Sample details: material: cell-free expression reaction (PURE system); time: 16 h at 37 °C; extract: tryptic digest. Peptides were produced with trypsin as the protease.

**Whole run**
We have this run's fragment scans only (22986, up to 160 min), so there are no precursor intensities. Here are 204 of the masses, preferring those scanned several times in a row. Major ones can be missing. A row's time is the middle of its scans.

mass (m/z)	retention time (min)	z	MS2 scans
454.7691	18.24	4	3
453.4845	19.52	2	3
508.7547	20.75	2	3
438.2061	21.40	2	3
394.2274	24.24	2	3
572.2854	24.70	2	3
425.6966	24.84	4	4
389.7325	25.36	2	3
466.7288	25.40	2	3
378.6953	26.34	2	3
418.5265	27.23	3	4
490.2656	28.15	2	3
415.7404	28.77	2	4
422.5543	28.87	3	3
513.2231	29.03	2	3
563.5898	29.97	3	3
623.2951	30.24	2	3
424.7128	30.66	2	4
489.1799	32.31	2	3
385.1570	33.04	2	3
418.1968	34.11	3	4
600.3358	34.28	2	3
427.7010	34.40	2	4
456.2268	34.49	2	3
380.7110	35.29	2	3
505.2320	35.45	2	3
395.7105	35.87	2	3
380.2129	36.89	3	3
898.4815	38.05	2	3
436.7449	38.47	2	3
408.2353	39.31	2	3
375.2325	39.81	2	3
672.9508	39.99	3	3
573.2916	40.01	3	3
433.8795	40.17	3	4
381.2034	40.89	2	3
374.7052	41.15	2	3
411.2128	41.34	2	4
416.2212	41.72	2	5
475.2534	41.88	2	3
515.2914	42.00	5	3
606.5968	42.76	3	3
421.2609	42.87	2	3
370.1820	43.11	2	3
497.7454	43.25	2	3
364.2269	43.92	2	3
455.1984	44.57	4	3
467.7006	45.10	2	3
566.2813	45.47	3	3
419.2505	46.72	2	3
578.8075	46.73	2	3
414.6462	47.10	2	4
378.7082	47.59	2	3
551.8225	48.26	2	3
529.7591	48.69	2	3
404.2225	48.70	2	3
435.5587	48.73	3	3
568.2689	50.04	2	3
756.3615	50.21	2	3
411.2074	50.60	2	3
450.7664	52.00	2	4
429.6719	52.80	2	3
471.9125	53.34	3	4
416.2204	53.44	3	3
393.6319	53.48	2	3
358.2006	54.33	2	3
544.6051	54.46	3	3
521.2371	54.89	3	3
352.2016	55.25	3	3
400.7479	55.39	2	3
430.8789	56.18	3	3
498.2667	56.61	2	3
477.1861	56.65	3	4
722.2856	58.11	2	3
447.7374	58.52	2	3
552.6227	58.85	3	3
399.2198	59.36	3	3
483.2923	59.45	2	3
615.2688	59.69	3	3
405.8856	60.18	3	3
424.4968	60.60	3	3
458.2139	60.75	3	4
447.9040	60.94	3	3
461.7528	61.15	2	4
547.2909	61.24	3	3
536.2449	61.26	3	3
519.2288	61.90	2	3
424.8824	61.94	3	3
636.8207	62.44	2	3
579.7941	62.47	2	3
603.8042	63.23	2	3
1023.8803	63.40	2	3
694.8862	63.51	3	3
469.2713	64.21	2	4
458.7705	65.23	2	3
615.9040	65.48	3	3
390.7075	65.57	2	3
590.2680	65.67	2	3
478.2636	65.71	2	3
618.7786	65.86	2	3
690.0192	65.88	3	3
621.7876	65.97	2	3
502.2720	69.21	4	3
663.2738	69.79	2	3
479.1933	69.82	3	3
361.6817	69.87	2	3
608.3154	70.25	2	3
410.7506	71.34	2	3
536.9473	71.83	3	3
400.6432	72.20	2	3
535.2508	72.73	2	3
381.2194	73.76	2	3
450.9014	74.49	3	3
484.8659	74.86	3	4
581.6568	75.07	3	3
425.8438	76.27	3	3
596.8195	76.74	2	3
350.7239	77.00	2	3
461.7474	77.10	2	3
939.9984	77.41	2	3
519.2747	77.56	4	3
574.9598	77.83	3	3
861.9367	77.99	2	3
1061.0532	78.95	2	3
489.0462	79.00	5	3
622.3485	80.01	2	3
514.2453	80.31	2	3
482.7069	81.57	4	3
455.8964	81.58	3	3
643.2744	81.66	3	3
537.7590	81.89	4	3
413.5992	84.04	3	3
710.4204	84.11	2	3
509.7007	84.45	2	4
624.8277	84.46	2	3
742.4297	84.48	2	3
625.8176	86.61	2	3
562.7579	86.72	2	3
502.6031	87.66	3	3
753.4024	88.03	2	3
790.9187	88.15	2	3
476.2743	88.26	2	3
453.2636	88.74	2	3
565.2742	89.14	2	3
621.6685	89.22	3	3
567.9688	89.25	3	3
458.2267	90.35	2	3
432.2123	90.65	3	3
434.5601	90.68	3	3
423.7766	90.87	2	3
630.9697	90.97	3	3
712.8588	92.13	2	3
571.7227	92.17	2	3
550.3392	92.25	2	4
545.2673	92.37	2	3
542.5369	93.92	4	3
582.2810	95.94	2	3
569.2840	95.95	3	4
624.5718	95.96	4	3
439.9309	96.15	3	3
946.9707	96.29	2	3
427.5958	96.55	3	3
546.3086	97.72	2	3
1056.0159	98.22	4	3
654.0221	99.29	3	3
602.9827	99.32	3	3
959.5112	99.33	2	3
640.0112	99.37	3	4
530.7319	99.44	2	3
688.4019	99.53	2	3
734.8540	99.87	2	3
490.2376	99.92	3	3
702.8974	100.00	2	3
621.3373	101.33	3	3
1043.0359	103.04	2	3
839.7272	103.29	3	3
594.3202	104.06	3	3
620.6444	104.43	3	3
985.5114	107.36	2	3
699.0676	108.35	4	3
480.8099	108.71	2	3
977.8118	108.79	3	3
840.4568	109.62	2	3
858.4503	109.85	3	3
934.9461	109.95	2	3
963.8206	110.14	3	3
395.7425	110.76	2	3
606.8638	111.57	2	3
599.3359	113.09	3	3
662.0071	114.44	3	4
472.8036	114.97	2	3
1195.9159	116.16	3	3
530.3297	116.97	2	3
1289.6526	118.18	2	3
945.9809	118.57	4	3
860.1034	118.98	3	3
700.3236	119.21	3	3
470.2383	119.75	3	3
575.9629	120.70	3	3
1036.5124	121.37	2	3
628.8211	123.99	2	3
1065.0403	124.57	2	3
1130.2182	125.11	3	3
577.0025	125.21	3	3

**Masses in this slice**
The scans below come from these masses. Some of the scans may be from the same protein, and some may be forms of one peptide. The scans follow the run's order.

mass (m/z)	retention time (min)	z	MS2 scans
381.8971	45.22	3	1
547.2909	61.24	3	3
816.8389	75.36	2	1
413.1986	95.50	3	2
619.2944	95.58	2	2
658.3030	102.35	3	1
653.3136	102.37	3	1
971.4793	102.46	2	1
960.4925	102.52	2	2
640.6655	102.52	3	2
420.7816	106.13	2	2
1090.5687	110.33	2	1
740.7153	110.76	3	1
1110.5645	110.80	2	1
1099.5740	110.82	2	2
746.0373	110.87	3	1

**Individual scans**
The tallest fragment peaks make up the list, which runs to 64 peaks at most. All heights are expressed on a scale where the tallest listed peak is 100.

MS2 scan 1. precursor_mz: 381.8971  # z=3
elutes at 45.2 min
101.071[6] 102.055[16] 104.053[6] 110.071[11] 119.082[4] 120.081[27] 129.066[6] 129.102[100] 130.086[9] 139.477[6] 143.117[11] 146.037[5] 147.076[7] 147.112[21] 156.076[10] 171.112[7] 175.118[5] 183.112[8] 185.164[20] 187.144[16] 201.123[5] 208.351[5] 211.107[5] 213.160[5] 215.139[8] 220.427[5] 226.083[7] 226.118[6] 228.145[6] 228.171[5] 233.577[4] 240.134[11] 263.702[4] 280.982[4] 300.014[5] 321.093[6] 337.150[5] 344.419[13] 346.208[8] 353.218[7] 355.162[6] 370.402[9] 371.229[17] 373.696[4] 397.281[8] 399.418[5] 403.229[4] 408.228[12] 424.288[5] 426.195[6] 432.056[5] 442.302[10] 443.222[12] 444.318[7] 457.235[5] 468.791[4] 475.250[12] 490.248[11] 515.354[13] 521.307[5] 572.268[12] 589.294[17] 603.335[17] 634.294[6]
Fragment matches: 147.076 [y2 +GA], 346.208 [y4 +KA], 475.250 [y5 +E], 589.294 [y6 +N], 228.171 [b2 +VK], 442.302 [b4 +TL], 129.066 [y2-H2O], 457.235 [y5-H2O], 572.268 [y6-NH3], 424.288 [b4-H2O], 102.055 [imm(E)]
ID: VKTLLNEKAGA - good
Source protein: Large ribosomal subunit protein uL29 (rpmC, P0A7M8, Escherichia coli)

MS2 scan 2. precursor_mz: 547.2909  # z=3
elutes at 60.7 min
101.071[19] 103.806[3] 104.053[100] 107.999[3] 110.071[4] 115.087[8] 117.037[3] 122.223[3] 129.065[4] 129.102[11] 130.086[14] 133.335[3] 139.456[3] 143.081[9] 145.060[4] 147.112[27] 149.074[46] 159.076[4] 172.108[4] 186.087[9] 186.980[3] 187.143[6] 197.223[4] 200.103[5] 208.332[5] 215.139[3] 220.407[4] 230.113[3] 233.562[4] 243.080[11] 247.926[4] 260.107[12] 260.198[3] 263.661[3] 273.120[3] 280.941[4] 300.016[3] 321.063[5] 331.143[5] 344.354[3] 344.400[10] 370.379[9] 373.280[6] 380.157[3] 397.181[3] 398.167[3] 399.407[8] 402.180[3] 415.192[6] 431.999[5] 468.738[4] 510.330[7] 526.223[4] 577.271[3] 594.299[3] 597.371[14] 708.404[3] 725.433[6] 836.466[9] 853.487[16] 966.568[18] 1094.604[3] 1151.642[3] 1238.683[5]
Fragment matches: 147.112 [y1 +K], 260.198 [y2 +L], 373.280 [y3 +L], 187.143 [y3++], 510.330 [y4 +H], 597.371 [y5 +S], 725.433 [y6 +Q], 853.487 [y7 +Q], 966.568 [y8 +L], 1151.642 [y10 +GQ], 1238.683 [y11 +S], 260.107 [b2 +MQ], 331.143 [b3 +A], 402.180 [b4 +A], 129.102 [y1-H2O], 130.086 [y1-NH3], 708.404 [y6-NH3], 836.466 [y7-NH3], 243.080 [b2-NH3], 115.087 [internal-AA-CO], 143.081 [internal-AA], 145.060 [internal-SG], 159.076 [internal-AS], 172.108 [internal-QA-CO], 186.087 [internal-GQ], 200.103 [internal-QA], 230.113 [internal-AAS], 273.120 [internal-SGQ], 101.071 [imm(Q)], 104.053 [imm(M)], 110.071 [imm(H)]
ID: MQAASGQLQQSHLLK - firm
Source protein: Large ribosomal subunit protein uL29 (rpmC, P0A7M8, Escherichia coli)

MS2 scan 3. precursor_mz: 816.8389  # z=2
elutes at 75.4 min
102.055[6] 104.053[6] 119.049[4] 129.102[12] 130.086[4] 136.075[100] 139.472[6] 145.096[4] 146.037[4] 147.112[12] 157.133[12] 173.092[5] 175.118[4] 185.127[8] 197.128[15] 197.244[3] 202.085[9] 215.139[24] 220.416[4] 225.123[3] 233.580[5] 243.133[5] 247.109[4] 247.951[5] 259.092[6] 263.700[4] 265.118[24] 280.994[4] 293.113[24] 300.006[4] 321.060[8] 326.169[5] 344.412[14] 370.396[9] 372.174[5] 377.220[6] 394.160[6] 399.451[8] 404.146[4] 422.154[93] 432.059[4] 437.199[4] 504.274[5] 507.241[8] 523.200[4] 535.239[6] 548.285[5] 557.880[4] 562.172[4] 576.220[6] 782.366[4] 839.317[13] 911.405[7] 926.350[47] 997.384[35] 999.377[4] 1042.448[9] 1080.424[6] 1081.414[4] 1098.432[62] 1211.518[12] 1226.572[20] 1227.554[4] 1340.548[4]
Fragment matches: no ion series assigned
ID: no reliable match

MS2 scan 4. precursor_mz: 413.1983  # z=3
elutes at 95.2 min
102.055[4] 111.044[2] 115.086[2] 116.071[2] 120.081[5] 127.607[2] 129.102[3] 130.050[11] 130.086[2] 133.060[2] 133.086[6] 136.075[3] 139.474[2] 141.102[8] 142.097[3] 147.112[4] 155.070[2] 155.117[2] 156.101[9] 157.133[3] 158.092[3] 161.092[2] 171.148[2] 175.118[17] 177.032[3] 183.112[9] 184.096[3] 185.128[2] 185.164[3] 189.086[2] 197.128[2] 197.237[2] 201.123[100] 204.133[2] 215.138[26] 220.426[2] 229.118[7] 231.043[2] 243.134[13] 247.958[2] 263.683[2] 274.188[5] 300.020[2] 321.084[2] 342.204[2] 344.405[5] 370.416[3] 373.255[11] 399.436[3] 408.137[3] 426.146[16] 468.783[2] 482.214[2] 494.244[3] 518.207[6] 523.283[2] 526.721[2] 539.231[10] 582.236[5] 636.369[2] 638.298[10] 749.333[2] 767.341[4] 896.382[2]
Fragment matches: 147.112 [y1 +K], 767.341 [y4 +VIC[+305.0682]], 896.382 [y5 +E], 229.118 [b2 +DI], 342.204 [b3 +L], 129.102 [y1-H2O], 130.086 [y1-NH3], 749.333 [y4-H2O], 201.123 [a2], 102.055 [imm(E)]
ID: DILEVIC[+305.0682]K - tentative
Source protein: Cell division topological specificity factor (minE, P0A736, Escherichia coli), if the peptide is right

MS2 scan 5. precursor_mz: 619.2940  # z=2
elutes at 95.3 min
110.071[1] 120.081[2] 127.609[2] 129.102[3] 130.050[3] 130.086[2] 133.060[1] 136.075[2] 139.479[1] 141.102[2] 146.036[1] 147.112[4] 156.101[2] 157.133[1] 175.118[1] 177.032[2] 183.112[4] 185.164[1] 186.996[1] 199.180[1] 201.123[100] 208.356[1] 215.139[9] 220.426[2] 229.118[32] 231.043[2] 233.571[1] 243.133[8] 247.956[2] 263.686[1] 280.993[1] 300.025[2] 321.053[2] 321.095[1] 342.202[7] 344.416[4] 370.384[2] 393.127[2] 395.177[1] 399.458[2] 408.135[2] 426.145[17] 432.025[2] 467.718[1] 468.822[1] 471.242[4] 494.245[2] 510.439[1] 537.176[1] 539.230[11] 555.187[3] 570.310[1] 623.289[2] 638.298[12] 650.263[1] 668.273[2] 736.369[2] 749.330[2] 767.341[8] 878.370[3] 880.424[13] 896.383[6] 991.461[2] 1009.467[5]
Fragment matches: 147.112 [y1 +K], 555.187 [y2 +C[+305.0682]], 668.273 [y3 +I], 767.341 [y4 +V], 896.383 [y5 +E], 1009.467 [y6 +L], 229.118 [b2 +DI], 342.202 [b3 +L], 471.242 [b4 +E], 570.310 [b5 +V], 129.102 [y1-H2O], 130.086 [y1-NH3], 537.176 [y2-H2O], 650.263 [y3-H2O], 749.330 [y4-H2O], 878.370 [y5-H2O], 991.461 [y6-H2O], 201.123 [a2], 215.139 [internal-LE-CO], 243.133 [internal-LE]
ID: DILEVIC[+305.0682]K - good
Source protein: Cell division topological specificity factor (minE, P0A736, Escherichia coli)

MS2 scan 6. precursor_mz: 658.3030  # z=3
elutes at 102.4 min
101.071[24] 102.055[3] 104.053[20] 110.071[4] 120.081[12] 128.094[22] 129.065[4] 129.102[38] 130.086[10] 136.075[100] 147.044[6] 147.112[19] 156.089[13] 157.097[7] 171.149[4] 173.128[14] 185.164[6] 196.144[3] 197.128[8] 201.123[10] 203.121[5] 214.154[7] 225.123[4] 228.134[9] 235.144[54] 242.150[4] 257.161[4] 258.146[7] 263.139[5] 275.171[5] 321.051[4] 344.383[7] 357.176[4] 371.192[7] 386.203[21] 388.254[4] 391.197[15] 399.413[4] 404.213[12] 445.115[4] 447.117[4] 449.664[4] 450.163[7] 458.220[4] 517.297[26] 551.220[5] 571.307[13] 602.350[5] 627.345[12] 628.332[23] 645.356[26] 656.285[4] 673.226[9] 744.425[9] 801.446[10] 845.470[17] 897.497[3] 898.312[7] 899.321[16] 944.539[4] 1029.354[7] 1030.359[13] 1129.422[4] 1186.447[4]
Fragment matches: 147.112 [y1 +K], 275.171 [y2 +Q], 404.213 [y3 +E], 517.297 [y4 +L], 645.356 [y5 +Q], 744.425 [y6 +V], 845.470 [y7 +T], 944.539 [y8 +V], 263.139 [b2 +YV], 391.197 [b3 +Q], 898.312 [b7], 1029.354 [b8 +M], 129.102 [y1-H2O], 130.086 [y1-NH3], 257.161 [y2-H2O], 258.146 [y2-NH3], 386.203 [y3-H2O], 627.345 [y5-H2O], 628.332 [y5-NH3], 235.144 [a2], 173.128 [internal-VT-CO], 201.123 [internal-VT], 214.154 [internal-QI-CO], 228.134 [internal-VQ], 242.150 [internal-QI], 371.192 [internal-QLE], 101.071 [imm(Q)], 102.055 [imm(E)], 104.053 [imm(M)], 136.075 [imm(Y)]
ID: YVQIDPEMVTVQLEQK, carrying an iron(III) ion in place of three protons (+52.911 Da) at an undetermined site - good
Source protein: Cell division topological specificity factor (minE, P0A736, Escherichia coli)

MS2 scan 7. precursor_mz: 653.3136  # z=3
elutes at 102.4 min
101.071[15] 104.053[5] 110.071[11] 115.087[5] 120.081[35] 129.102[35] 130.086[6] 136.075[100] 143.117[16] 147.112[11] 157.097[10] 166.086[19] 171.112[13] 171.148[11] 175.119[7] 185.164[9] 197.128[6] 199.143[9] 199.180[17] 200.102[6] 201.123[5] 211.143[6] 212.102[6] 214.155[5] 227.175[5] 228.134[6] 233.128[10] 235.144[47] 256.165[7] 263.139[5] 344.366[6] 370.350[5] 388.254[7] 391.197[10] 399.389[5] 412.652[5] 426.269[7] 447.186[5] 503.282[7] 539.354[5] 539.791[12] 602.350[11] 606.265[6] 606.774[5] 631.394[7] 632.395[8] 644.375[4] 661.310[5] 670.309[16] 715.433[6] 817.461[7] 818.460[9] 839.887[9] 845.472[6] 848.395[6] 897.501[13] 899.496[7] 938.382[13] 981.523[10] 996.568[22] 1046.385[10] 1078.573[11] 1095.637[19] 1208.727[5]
Fragment matches: 147.112 [y1 +K], 845.472 [y7], 670.309 [y11++], 848.395 [y14++ +QID], 263.139 [b2 +YV], 391.197 [b3 +Q], 129.102 [y1-H2O], 130.086 [y1-NH3], 661.310 [y11-H2O++], 839.887 [y14-NH3++], 235.144 [a2], 101.071 [imm(Q)], 104.053 [imm(M)], 136.075 [imm(Y)]
ID: YVQIDPEMVTVQLEQK with a calcium ion in place of two protons (+37.947 Da); the site is not settled - tentative
Source protein: Cell division topological specificity factor (minE, P0A736, Escherichia coli), if the peptide is right

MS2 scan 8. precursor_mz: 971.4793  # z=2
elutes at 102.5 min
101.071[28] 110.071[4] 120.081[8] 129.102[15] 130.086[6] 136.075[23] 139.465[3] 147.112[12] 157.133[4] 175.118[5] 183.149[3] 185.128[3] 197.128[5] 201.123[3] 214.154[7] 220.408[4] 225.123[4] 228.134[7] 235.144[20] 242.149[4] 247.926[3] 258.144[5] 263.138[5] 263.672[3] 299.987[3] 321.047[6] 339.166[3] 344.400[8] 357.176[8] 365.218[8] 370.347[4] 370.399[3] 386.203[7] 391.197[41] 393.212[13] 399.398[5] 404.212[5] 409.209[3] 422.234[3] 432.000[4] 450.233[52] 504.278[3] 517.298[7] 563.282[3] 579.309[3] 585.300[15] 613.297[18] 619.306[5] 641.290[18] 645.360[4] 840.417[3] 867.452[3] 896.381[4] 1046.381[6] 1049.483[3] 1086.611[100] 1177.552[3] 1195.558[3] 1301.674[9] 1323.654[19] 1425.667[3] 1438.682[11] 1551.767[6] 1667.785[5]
Against scan 6, the neutral mass is about 30.94 Da lighter. Shared peaks include scan 6's b2, b3, y1, y3, y4 and y5.
Fragment matches: 147.112 [y1 +K], 404.212 [y3 +EQ], 517.298 [y4 +L], 645.360 [y5 +Q], 1301.674 [y11], 1438.682 [y12 +D[+21.9819]], 1551.767 [y13 +I], 840.417 [y14++ +Q], 263.138 [b2 +YV], 391.197 [b3 +Q], 504.278 [b4 +I], 641.290 [b5 +D[+21.9819]], 1425.667 [b12], 1667.785 [b14 +LE], 129.102 [y1-H2O], 130.086 [y1-NH3], 258.144 [y2-NH3], 386.203 [y3-H2O], 235.144 [a2], 613.297 [a5], 101.071 [imm(Q)], 136.075 [imm(Y)]
ID: YVQIDPEMVTVQLEQK + a sodium ion in place of a proton (+21.982 Da) (site open) - good
Source protein: Cell division topological specificity factor (minE, P0A736, Escherichia coli)

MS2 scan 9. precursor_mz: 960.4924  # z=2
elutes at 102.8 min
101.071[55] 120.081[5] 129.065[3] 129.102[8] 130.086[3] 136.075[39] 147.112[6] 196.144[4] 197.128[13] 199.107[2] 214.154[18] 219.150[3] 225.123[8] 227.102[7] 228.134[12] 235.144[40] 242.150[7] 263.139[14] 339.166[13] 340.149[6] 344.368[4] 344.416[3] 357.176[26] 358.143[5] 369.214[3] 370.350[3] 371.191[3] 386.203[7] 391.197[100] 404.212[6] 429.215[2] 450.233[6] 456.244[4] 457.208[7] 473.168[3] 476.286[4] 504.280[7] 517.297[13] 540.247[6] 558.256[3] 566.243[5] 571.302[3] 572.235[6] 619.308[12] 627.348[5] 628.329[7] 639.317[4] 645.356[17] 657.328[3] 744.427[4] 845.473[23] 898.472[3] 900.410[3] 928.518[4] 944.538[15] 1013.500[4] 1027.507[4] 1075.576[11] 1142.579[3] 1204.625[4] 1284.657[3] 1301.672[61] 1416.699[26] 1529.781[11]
Against scan 8, this peptide measures about 21.97 Da lighter. The peaks in common include scan 8's b2, b3, b4, y1, y3, y4, y5 and y11. Moved by the same mass: that scan's b5 to 619.308, y12 to 1416.699, y13 to 1529.781.
Fragment matches: 147.112 [y1 +K], 404.212 [y3 +EQ], 517.297 [y4 +L], 645.356 [y5 +Q], 744.427 [y6 +V], 845.473 [y7 +T], 944.538 [y8 +V], 1075.576 [y9 +M], 1204.625 [y10 +E], 1301.672 [y11 +P], 1416.699 [y12 +D], 1529.781 [y13 +I], 263.139 [b2 +YV], 391.197 [b3 +Q], 504.280 [b4 +I], 619.308 [b5 +D], 129.102 [y1-H2O], 130.086 [y1-NH3], 386.203 [y3-H2O], 627.348 [y5-H2O], 628.329 [y5-NH3], 1284.657 [y11-NH3], 235.144 [a2], 476.286 [a4], 199.107 [internal-PE-CO], 214.154 [internal-QI-CO], 227.102 [internal-PE], 228.134 [internal-VQ], 242.150 [internal-QI], 357.176 [internal-QID], 358.143 [internal-PEM], 371.191 [internal-QLE], 456.244 [internal-VQID], 457.208 [internal-PEMV], 473.168 [internal-DPEM], 558.256 [internal-PEMVT], 657.328 [internal-PEMVTV], 101.071 [imm(Q)], 136.075 [imm(Y)]
ID: YVQIDPEMVTVQLEQK - firm
Source protein: Cell division topological specificity factor (minE, P0A736, Escherichia coli)

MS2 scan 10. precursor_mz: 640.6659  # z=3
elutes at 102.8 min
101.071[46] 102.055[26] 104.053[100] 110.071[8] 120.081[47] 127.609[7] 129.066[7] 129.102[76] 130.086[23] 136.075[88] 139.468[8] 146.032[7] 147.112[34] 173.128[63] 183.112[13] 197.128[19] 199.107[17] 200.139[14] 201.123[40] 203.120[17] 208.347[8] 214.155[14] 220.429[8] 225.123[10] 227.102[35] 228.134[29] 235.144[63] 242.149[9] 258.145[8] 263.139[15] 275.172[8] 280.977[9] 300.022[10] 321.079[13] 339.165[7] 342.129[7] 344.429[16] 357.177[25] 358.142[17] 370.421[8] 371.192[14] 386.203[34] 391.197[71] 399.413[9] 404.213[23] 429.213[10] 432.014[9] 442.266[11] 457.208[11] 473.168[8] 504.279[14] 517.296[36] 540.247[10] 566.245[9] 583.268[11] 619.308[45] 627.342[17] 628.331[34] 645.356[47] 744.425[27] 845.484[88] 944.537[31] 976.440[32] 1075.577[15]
The same neutral mass as scan 9, in a different charge state and at about the same time. The peaks in common include that scan's b5, y1, y3, y4, y5, y6, y8 and y9.
Fragment matches: 147.112 [y1 +K], 275.172 [y2 +Q], 404.213 [y3 +E], 517.296 [y4 +L], 645.356 [y5 +Q], 744.425 [y6 +V], 944.537 [y8 +VT], 1075.577 [y9 +M], 263.139 [b2 +YV], 391.197 [b3 +Q], 504.279 [b4 +I], 619.308 [b5 +D], 976.440 [b8 +PEM], 129.102 [y1-H2O], 130.086 [y1-NH3], 258.145 [y2-NH3], 386.203 [y3-H2O], 627.342 [y5-H2O], 628.331 [y5-NH3], 235.144 [a2], 173.128 [internal-VT-CO], 183.112 [internal-VT-H2O], 199.107 [internal-PE-CO], 200.139 [internal-VQ-CO], 201.123 [internal-VT], 214.155 [internal-QI-CO], 227.102 [internal-PE], 228.134 [internal-VQ], 242.149 [internal-QI], 342.129 [internal-DPE], 357.177 [internal-QID], 358.142 [internal-PEM], 371.192 [internal-QLE], 442.266 [internal-TVQL], 457.208 [internal-PEMV], 473.168 [internal-DPEM], 101.071 [imm(Q)], 102.055 [imm(E)], 104.053 [imm(M)], 136.075 [imm(Y)]
ID: YVQIDPEMVTVQLEQK - firm
Source protein: Cell division topological specificity factor (minE, P0A736, Escherichia coli)

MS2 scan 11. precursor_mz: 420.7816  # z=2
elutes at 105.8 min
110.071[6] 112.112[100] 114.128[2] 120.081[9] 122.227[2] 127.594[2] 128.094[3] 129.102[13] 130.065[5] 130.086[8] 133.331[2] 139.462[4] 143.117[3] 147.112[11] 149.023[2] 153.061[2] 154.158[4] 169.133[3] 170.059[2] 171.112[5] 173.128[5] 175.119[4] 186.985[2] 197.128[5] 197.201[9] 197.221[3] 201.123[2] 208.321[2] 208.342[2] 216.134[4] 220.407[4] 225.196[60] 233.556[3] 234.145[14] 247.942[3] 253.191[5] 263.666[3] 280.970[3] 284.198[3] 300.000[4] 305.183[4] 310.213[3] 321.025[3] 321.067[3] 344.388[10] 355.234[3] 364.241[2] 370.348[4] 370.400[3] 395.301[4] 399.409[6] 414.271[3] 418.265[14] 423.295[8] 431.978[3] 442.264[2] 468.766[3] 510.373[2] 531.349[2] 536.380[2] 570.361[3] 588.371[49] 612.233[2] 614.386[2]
Fragment matches: 147.112 [y1 +K], 418.265 [y4 +SLA], 531.349 [y5 +L], 310.213 [b3 +VLP], 423.295 [b4 +L], 129.102 [y1-H2O], 130.086 [y1-NH3], 201.123 [y2-NH3], 395.301 [a4]
ID: VLPLSLAK - good
Source protein: Ferredoxin-type protein NapG (napG, P0AAL3, Escherichia coli)

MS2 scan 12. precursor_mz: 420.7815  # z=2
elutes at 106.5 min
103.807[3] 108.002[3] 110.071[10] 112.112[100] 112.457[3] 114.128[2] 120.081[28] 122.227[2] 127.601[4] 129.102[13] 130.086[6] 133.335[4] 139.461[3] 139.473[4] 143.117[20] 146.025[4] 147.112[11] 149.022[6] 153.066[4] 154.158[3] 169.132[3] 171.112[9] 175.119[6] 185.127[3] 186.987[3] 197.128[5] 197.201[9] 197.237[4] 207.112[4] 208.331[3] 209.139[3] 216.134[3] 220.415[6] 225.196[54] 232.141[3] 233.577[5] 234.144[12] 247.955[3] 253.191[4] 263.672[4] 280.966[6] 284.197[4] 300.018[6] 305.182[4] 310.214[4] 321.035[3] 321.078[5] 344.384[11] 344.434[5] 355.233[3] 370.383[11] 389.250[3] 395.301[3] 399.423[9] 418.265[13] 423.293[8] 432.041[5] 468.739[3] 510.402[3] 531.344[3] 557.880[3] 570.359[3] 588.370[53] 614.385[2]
The same precursor as scan 11. Shared peaks include scan 11's b3, b4, y1, y4 and y5.
Fragment matches: 147.112 [y1 +K], 418.265 [y4 +SLA], 531.344 [y5 +L], 310.214 [b3 +VLP], 423.293 [b4 +L], 129.102 [y1-H2O], 130.086 [y1-NH3], 395.301 [a4]
ID: VLPLSLAK - fair
Source protein: Ferredoxin-type protein NapG (napG, P0AAL3, Escherichia coli), if the peptide is right

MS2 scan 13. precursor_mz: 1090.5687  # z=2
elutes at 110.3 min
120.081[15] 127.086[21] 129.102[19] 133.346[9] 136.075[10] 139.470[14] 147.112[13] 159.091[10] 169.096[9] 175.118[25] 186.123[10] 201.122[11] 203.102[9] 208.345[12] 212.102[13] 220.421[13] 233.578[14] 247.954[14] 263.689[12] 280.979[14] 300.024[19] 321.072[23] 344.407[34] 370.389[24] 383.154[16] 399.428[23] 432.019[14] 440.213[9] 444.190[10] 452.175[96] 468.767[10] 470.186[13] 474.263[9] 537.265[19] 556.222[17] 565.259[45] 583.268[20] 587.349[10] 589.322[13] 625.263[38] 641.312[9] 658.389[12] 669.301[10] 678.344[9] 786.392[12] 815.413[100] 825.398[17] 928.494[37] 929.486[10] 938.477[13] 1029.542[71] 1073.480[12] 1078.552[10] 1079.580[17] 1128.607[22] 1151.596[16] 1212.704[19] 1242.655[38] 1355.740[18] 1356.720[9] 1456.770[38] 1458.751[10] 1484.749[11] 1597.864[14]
Fragment matches: 147.112 [y1 +K], 589.322 [y5], 815.413 [y7 +PE], 928.494 [y8 +L], 1029.542 [y9 +T], 1128.607 [y10 +V], 1242.655 [y11 +N], 1355.740 [y12 +L], 1597.864 [y14 +LE], 383.154 [b4], 470.186 [b5 +S], 583.268 [b6 +I], 825.398 [b8 +LE], 938.477 [b9 +L], 1151.596 [b11 +NV], 129.102 [y1-H2O], 452.175 [b5-H2O], 565.259 [b6-H2O], 678.344 [b7-H2O], 201.122 [internal-IS], 556.222 [internal-PEAEE]
ID: D[-18.0106]GDISILELNVTLPEAEELK - tentative / DGD[-18.0106]ISILELNVTLPEAEELK - tentative
The site of the modification is ambiguous.
Source protein: Cell division topological specificity factor (minE, P0A736, Escherichia coli)

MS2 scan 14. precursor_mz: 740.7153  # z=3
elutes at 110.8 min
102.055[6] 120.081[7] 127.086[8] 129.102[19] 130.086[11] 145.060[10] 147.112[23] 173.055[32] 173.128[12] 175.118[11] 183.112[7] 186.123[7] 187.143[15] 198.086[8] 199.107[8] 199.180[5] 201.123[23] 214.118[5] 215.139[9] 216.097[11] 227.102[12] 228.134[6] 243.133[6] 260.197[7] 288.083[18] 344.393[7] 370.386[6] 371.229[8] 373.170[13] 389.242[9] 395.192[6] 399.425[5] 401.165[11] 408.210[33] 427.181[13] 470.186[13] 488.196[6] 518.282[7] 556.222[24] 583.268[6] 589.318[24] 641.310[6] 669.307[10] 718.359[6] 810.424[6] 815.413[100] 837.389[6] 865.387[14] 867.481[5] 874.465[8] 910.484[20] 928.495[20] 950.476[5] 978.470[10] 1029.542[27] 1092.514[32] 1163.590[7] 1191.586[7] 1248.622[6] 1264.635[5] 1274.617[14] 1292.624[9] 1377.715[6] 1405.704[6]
Fragment matches: 147.112 [y1 +K], 260.197 [y2 +L], 389.242 [y3 +E], 518.282 [y4 +E], 589.318 [y5 +A], 718.359 [y6 +E], 815.413 [y7 +P], 408.210 [y7++], 928.495 [y8 +L], 1029.542 [y9 +T], 810.424 [y14++], 910.484 [y16++ +SI], 173.055 [b2 +DG], 288.083 [b3 +D], 401.165 [b4 +I], 488.196 [b5 +S], 865.387 [b8 +ILE[+21.9819]], 978.470 [b9 +L], 1092.514 [b10 +N], 1191.586 [b11 +V], 1292.624 [b12 +T], 1405.704 [b13 +L], 129.102 [y1-H2O], 130.086 [y1-NH3], 371.229 [y3-H2O], 470.186 [b5-H2O], 583.268 [b6-H2O], 1274.617 [b12-H2O], 145.060 [a2], 373.170 [a4], 837.389 [a8], 950.476 [a9], 1163.590 [a11], 1264.635 [a12], 1377.715 [a13], 173.128 [internal-IS-CO], 183.112 [internal-IS-H2O], 186.123 [internal-NV-CO], 187.143 [internal-TL-CO], 199.107 [internal-PE-CO], 201.123 [internal-IS], 214.118 [internal-NV], 215.139 [internal-TL], 227.102 [internal-PE], 228.134 [internal-LN], 243.133 [internal-EL], 427.181 [internal-PEAE], 556.222 [internal-PEAEE], 669.307 [internal-PEAEEL], 102.055 [imm(E)]
ID: DGDISILELNVTLPEAEELK and a sodium ion in place of a proton (+21.982 Da), position not fixed by the fragments - good
Source protein: Cell division topological specificity factor (minE, P0A736, Escherichia coli)

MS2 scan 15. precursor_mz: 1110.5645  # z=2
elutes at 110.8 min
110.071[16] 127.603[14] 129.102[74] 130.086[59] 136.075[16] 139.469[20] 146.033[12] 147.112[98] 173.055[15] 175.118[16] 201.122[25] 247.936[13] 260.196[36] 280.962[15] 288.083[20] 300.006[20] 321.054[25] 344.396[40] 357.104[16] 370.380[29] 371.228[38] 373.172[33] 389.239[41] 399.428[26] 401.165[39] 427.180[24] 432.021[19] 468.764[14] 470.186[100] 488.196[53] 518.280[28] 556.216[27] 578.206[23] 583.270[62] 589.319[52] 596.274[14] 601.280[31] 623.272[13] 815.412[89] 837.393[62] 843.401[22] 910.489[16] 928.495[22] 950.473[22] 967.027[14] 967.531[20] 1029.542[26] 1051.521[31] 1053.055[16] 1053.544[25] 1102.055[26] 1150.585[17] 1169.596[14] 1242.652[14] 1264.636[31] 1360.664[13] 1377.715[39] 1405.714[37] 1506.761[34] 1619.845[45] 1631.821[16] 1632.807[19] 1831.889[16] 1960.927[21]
Same neutral mass and time as scan 14, whose y2, y3, y4, y5, y7, y8, y9 and y16++ recur. So this is probably the same peptide, though this scan can't settle it alone.
Fragment matches: no ion series assigned
ID: no confident match

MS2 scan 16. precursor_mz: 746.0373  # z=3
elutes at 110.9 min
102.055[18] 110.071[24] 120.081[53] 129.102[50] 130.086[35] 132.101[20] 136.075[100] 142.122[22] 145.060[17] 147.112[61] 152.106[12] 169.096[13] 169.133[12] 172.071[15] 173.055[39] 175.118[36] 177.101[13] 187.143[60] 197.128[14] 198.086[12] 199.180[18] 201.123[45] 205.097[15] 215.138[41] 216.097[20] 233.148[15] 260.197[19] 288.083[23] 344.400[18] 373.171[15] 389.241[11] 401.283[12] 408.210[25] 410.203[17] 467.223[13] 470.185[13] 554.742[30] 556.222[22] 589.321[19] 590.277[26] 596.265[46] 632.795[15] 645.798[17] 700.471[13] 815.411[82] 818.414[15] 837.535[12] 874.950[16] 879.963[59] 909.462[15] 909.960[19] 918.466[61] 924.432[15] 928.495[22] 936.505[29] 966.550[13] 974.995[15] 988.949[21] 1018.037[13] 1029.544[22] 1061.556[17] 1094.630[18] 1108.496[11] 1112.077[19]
Relative to scan 14, the neutral mass is about 15.97 Da heavier. Shared peaks include scan 14's y1, y2, y3, y5, y7, y7++, y8 and y9. Moved by the same mass, divided by the ion's charge: that scan's b10 to 1108.496, y14++ to 818.414, y16++ to 918.466.
Fragment matches: 147.112 [y1 +K], 260.197 [y2 +L], 389.241 [y3 +E], 589.321 [y5 +AE], 815.411 [y7 +PE], 408.210 [y7++], 928.495 [y8 +L], 1029.544 [y9 +T], 818.414 [y14++], 874.950 [y15++ +I], 918.466 [y16++ +S], 974.995 [y17++ +I], 173.055 [b2 +DG], 288.083 [b3 +D], 1108.496 [b10], 129.102 [y1-H2O], 130.086 [y1-NH3], 909.462 [y16-H2O++], 909.960 [y16-NH3++], 470.185 [b5-H2O], 145.060 [a2], 373.171 [internal-GDIS], 556.222 [internal-PEAEE], 102.055 [imm(E)]
ID: DGDISILELNVTLPEAEELK, carrying a calcium ion in place of two protons (+37.947 Da) at an undetermined site - good
Source protein: Cell division topological specificity factor (minE, P0A736, Escherichia coli)

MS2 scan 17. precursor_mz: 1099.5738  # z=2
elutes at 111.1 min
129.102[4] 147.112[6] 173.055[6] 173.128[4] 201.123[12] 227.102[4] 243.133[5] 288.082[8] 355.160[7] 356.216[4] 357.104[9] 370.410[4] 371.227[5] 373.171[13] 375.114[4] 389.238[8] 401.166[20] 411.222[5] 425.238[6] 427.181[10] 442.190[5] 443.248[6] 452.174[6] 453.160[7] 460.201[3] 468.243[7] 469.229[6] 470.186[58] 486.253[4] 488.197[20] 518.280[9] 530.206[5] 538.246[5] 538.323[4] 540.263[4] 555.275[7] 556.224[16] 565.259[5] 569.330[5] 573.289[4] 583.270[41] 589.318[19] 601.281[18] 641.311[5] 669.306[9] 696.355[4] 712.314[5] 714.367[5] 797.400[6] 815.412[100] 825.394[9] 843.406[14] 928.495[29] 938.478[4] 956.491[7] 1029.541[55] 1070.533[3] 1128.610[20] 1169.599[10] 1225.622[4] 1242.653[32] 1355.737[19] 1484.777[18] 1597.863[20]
Against scan 14, this peptide measures about 21.99 Da lighter. Recurring here: scan 14's b5, y1, y3, y4, y5, y7, y8 and y9. Shifted by that mass: scan 14's b8 to 843.406, b9 to 956.491, b10 to 1070.533, b11 to 1169.599.
Fragment matches: 147.112 [y1 +K], 389.238 [y3 +EL], 518.280 [y4 +E], 589.318 [y5 +A], 815.412 [y7 +PE], 928.495 [y8 +L], 1029.541 [y9 +T], 1128.610 [y10 +V], 1242.653 [y11 +N], 1355.737 [y12 +L], 1484.777 [y13 +E], 1597.863 [y14 +L], 173.055 [b2 +DG], 288.082 [b3 +D], 401.166 [b4 +I], 488.197 [b5 +S], 601.281 [b6 +I], 714.367 [b7 +L], 843.406 [b8 +E], 956.491 [b9 +L], 1070.533 [b10 +N], 1169.599 [b11 +V], 129.102 [y1-H2O], 371.227 [y3-H2O], 797.400 [y7-H2O], 1225.622 [y11-NH3], 470.186 [b5-H2O], 583.270 [b6-H2O], 696.355 [b7-H2O], 825.394 [b8-H2O], 938.478 [b9-H2O], 373.171 [a4], 460.201 [a5], 573.289 [a6], 173.128 [internal-IS-CO], 201.123 [internal-IS], 227.102 [internal-PE], 243.133 [internal-LE], 356.216 [internal-ILE], 411.222 [internal-LPEA], 427.181 [internal-PEAE], 443.248 [internal-SILE], 556.224 [internal-PEAEE], 669.306 [internal-PEAEEL]
ID: DGDISILELNVTLPEAEELK - firm
Source protein: Cell division topological specificity factor (minE, P0A736, Escherichia coli)

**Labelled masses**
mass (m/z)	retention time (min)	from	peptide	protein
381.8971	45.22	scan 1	VKTLLNEKAGA	rpmC
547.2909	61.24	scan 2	MQAASGQLQQSHLLK	rpmC
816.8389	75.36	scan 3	no label	-
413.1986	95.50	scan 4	DILEVIC[+305.0682]K (only a guess)	minE, if the peptide is right
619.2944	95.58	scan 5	DILEVIC[+305.0682]K	minE
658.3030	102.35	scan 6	YVQIDPEMVTVQLEQK and an iron(III) ion in place of three protons (+52.911 Da), position not fixed by the fragments	minE
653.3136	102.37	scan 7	YVQIDPEMVTVQLEQK and a calcium ion in place of two protons (+37.947 Da), position not fixed by the fragments (only a guess)	minE, if the peptide is right
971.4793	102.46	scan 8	YVQIDPEMVTVQLEQK with a sodium ion in place of a proton (+21.982 Da) (unlocalised)	minE
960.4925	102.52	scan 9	YVQIDPEMVTVQLEQK	minE
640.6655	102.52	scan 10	YVQIDPEMVTVQLEQK	minE
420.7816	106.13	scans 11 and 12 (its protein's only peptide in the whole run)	VLPLSLAK	napG (rests on one peptide)
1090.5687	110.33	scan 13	D[-18.0106]GDISILELNVTLPEAEELK (site uncertain)	minE
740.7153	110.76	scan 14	DGDISILELNVTLPEAEELK + a sodium ion in place of a proton (+21.982 Da) (site open)	minE
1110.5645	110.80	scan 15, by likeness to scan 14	DGDISILELNVTLPEAEELK with a sodium ion in place of a proton (+21.982 Da) (unlocalised)	minE
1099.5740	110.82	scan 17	DGDISILELNVTLPEAEELK	minE
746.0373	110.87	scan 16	DGDISILELNVTLPEAEELK plus a calcium ion in place of two protons (+37.947 Da), site not determined	minE

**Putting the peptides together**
- Scans 1 and 2: 2 peptides of Large ribosomal subunit protein uL29 (rpmC, P0A7M8, Escherichia coli). These scans cover residues 30-44 and 53-63 of its 63 residues.
- Scans 5, 6, 8, 9, 10, 13, 14, 16 and 17: 3 peptides of Cell division topological specificity factor (minE, P0A736, Escherichia coli). These scans cover residues 45-88 of its 88 residues. Scans 4 and 7 may belong here too.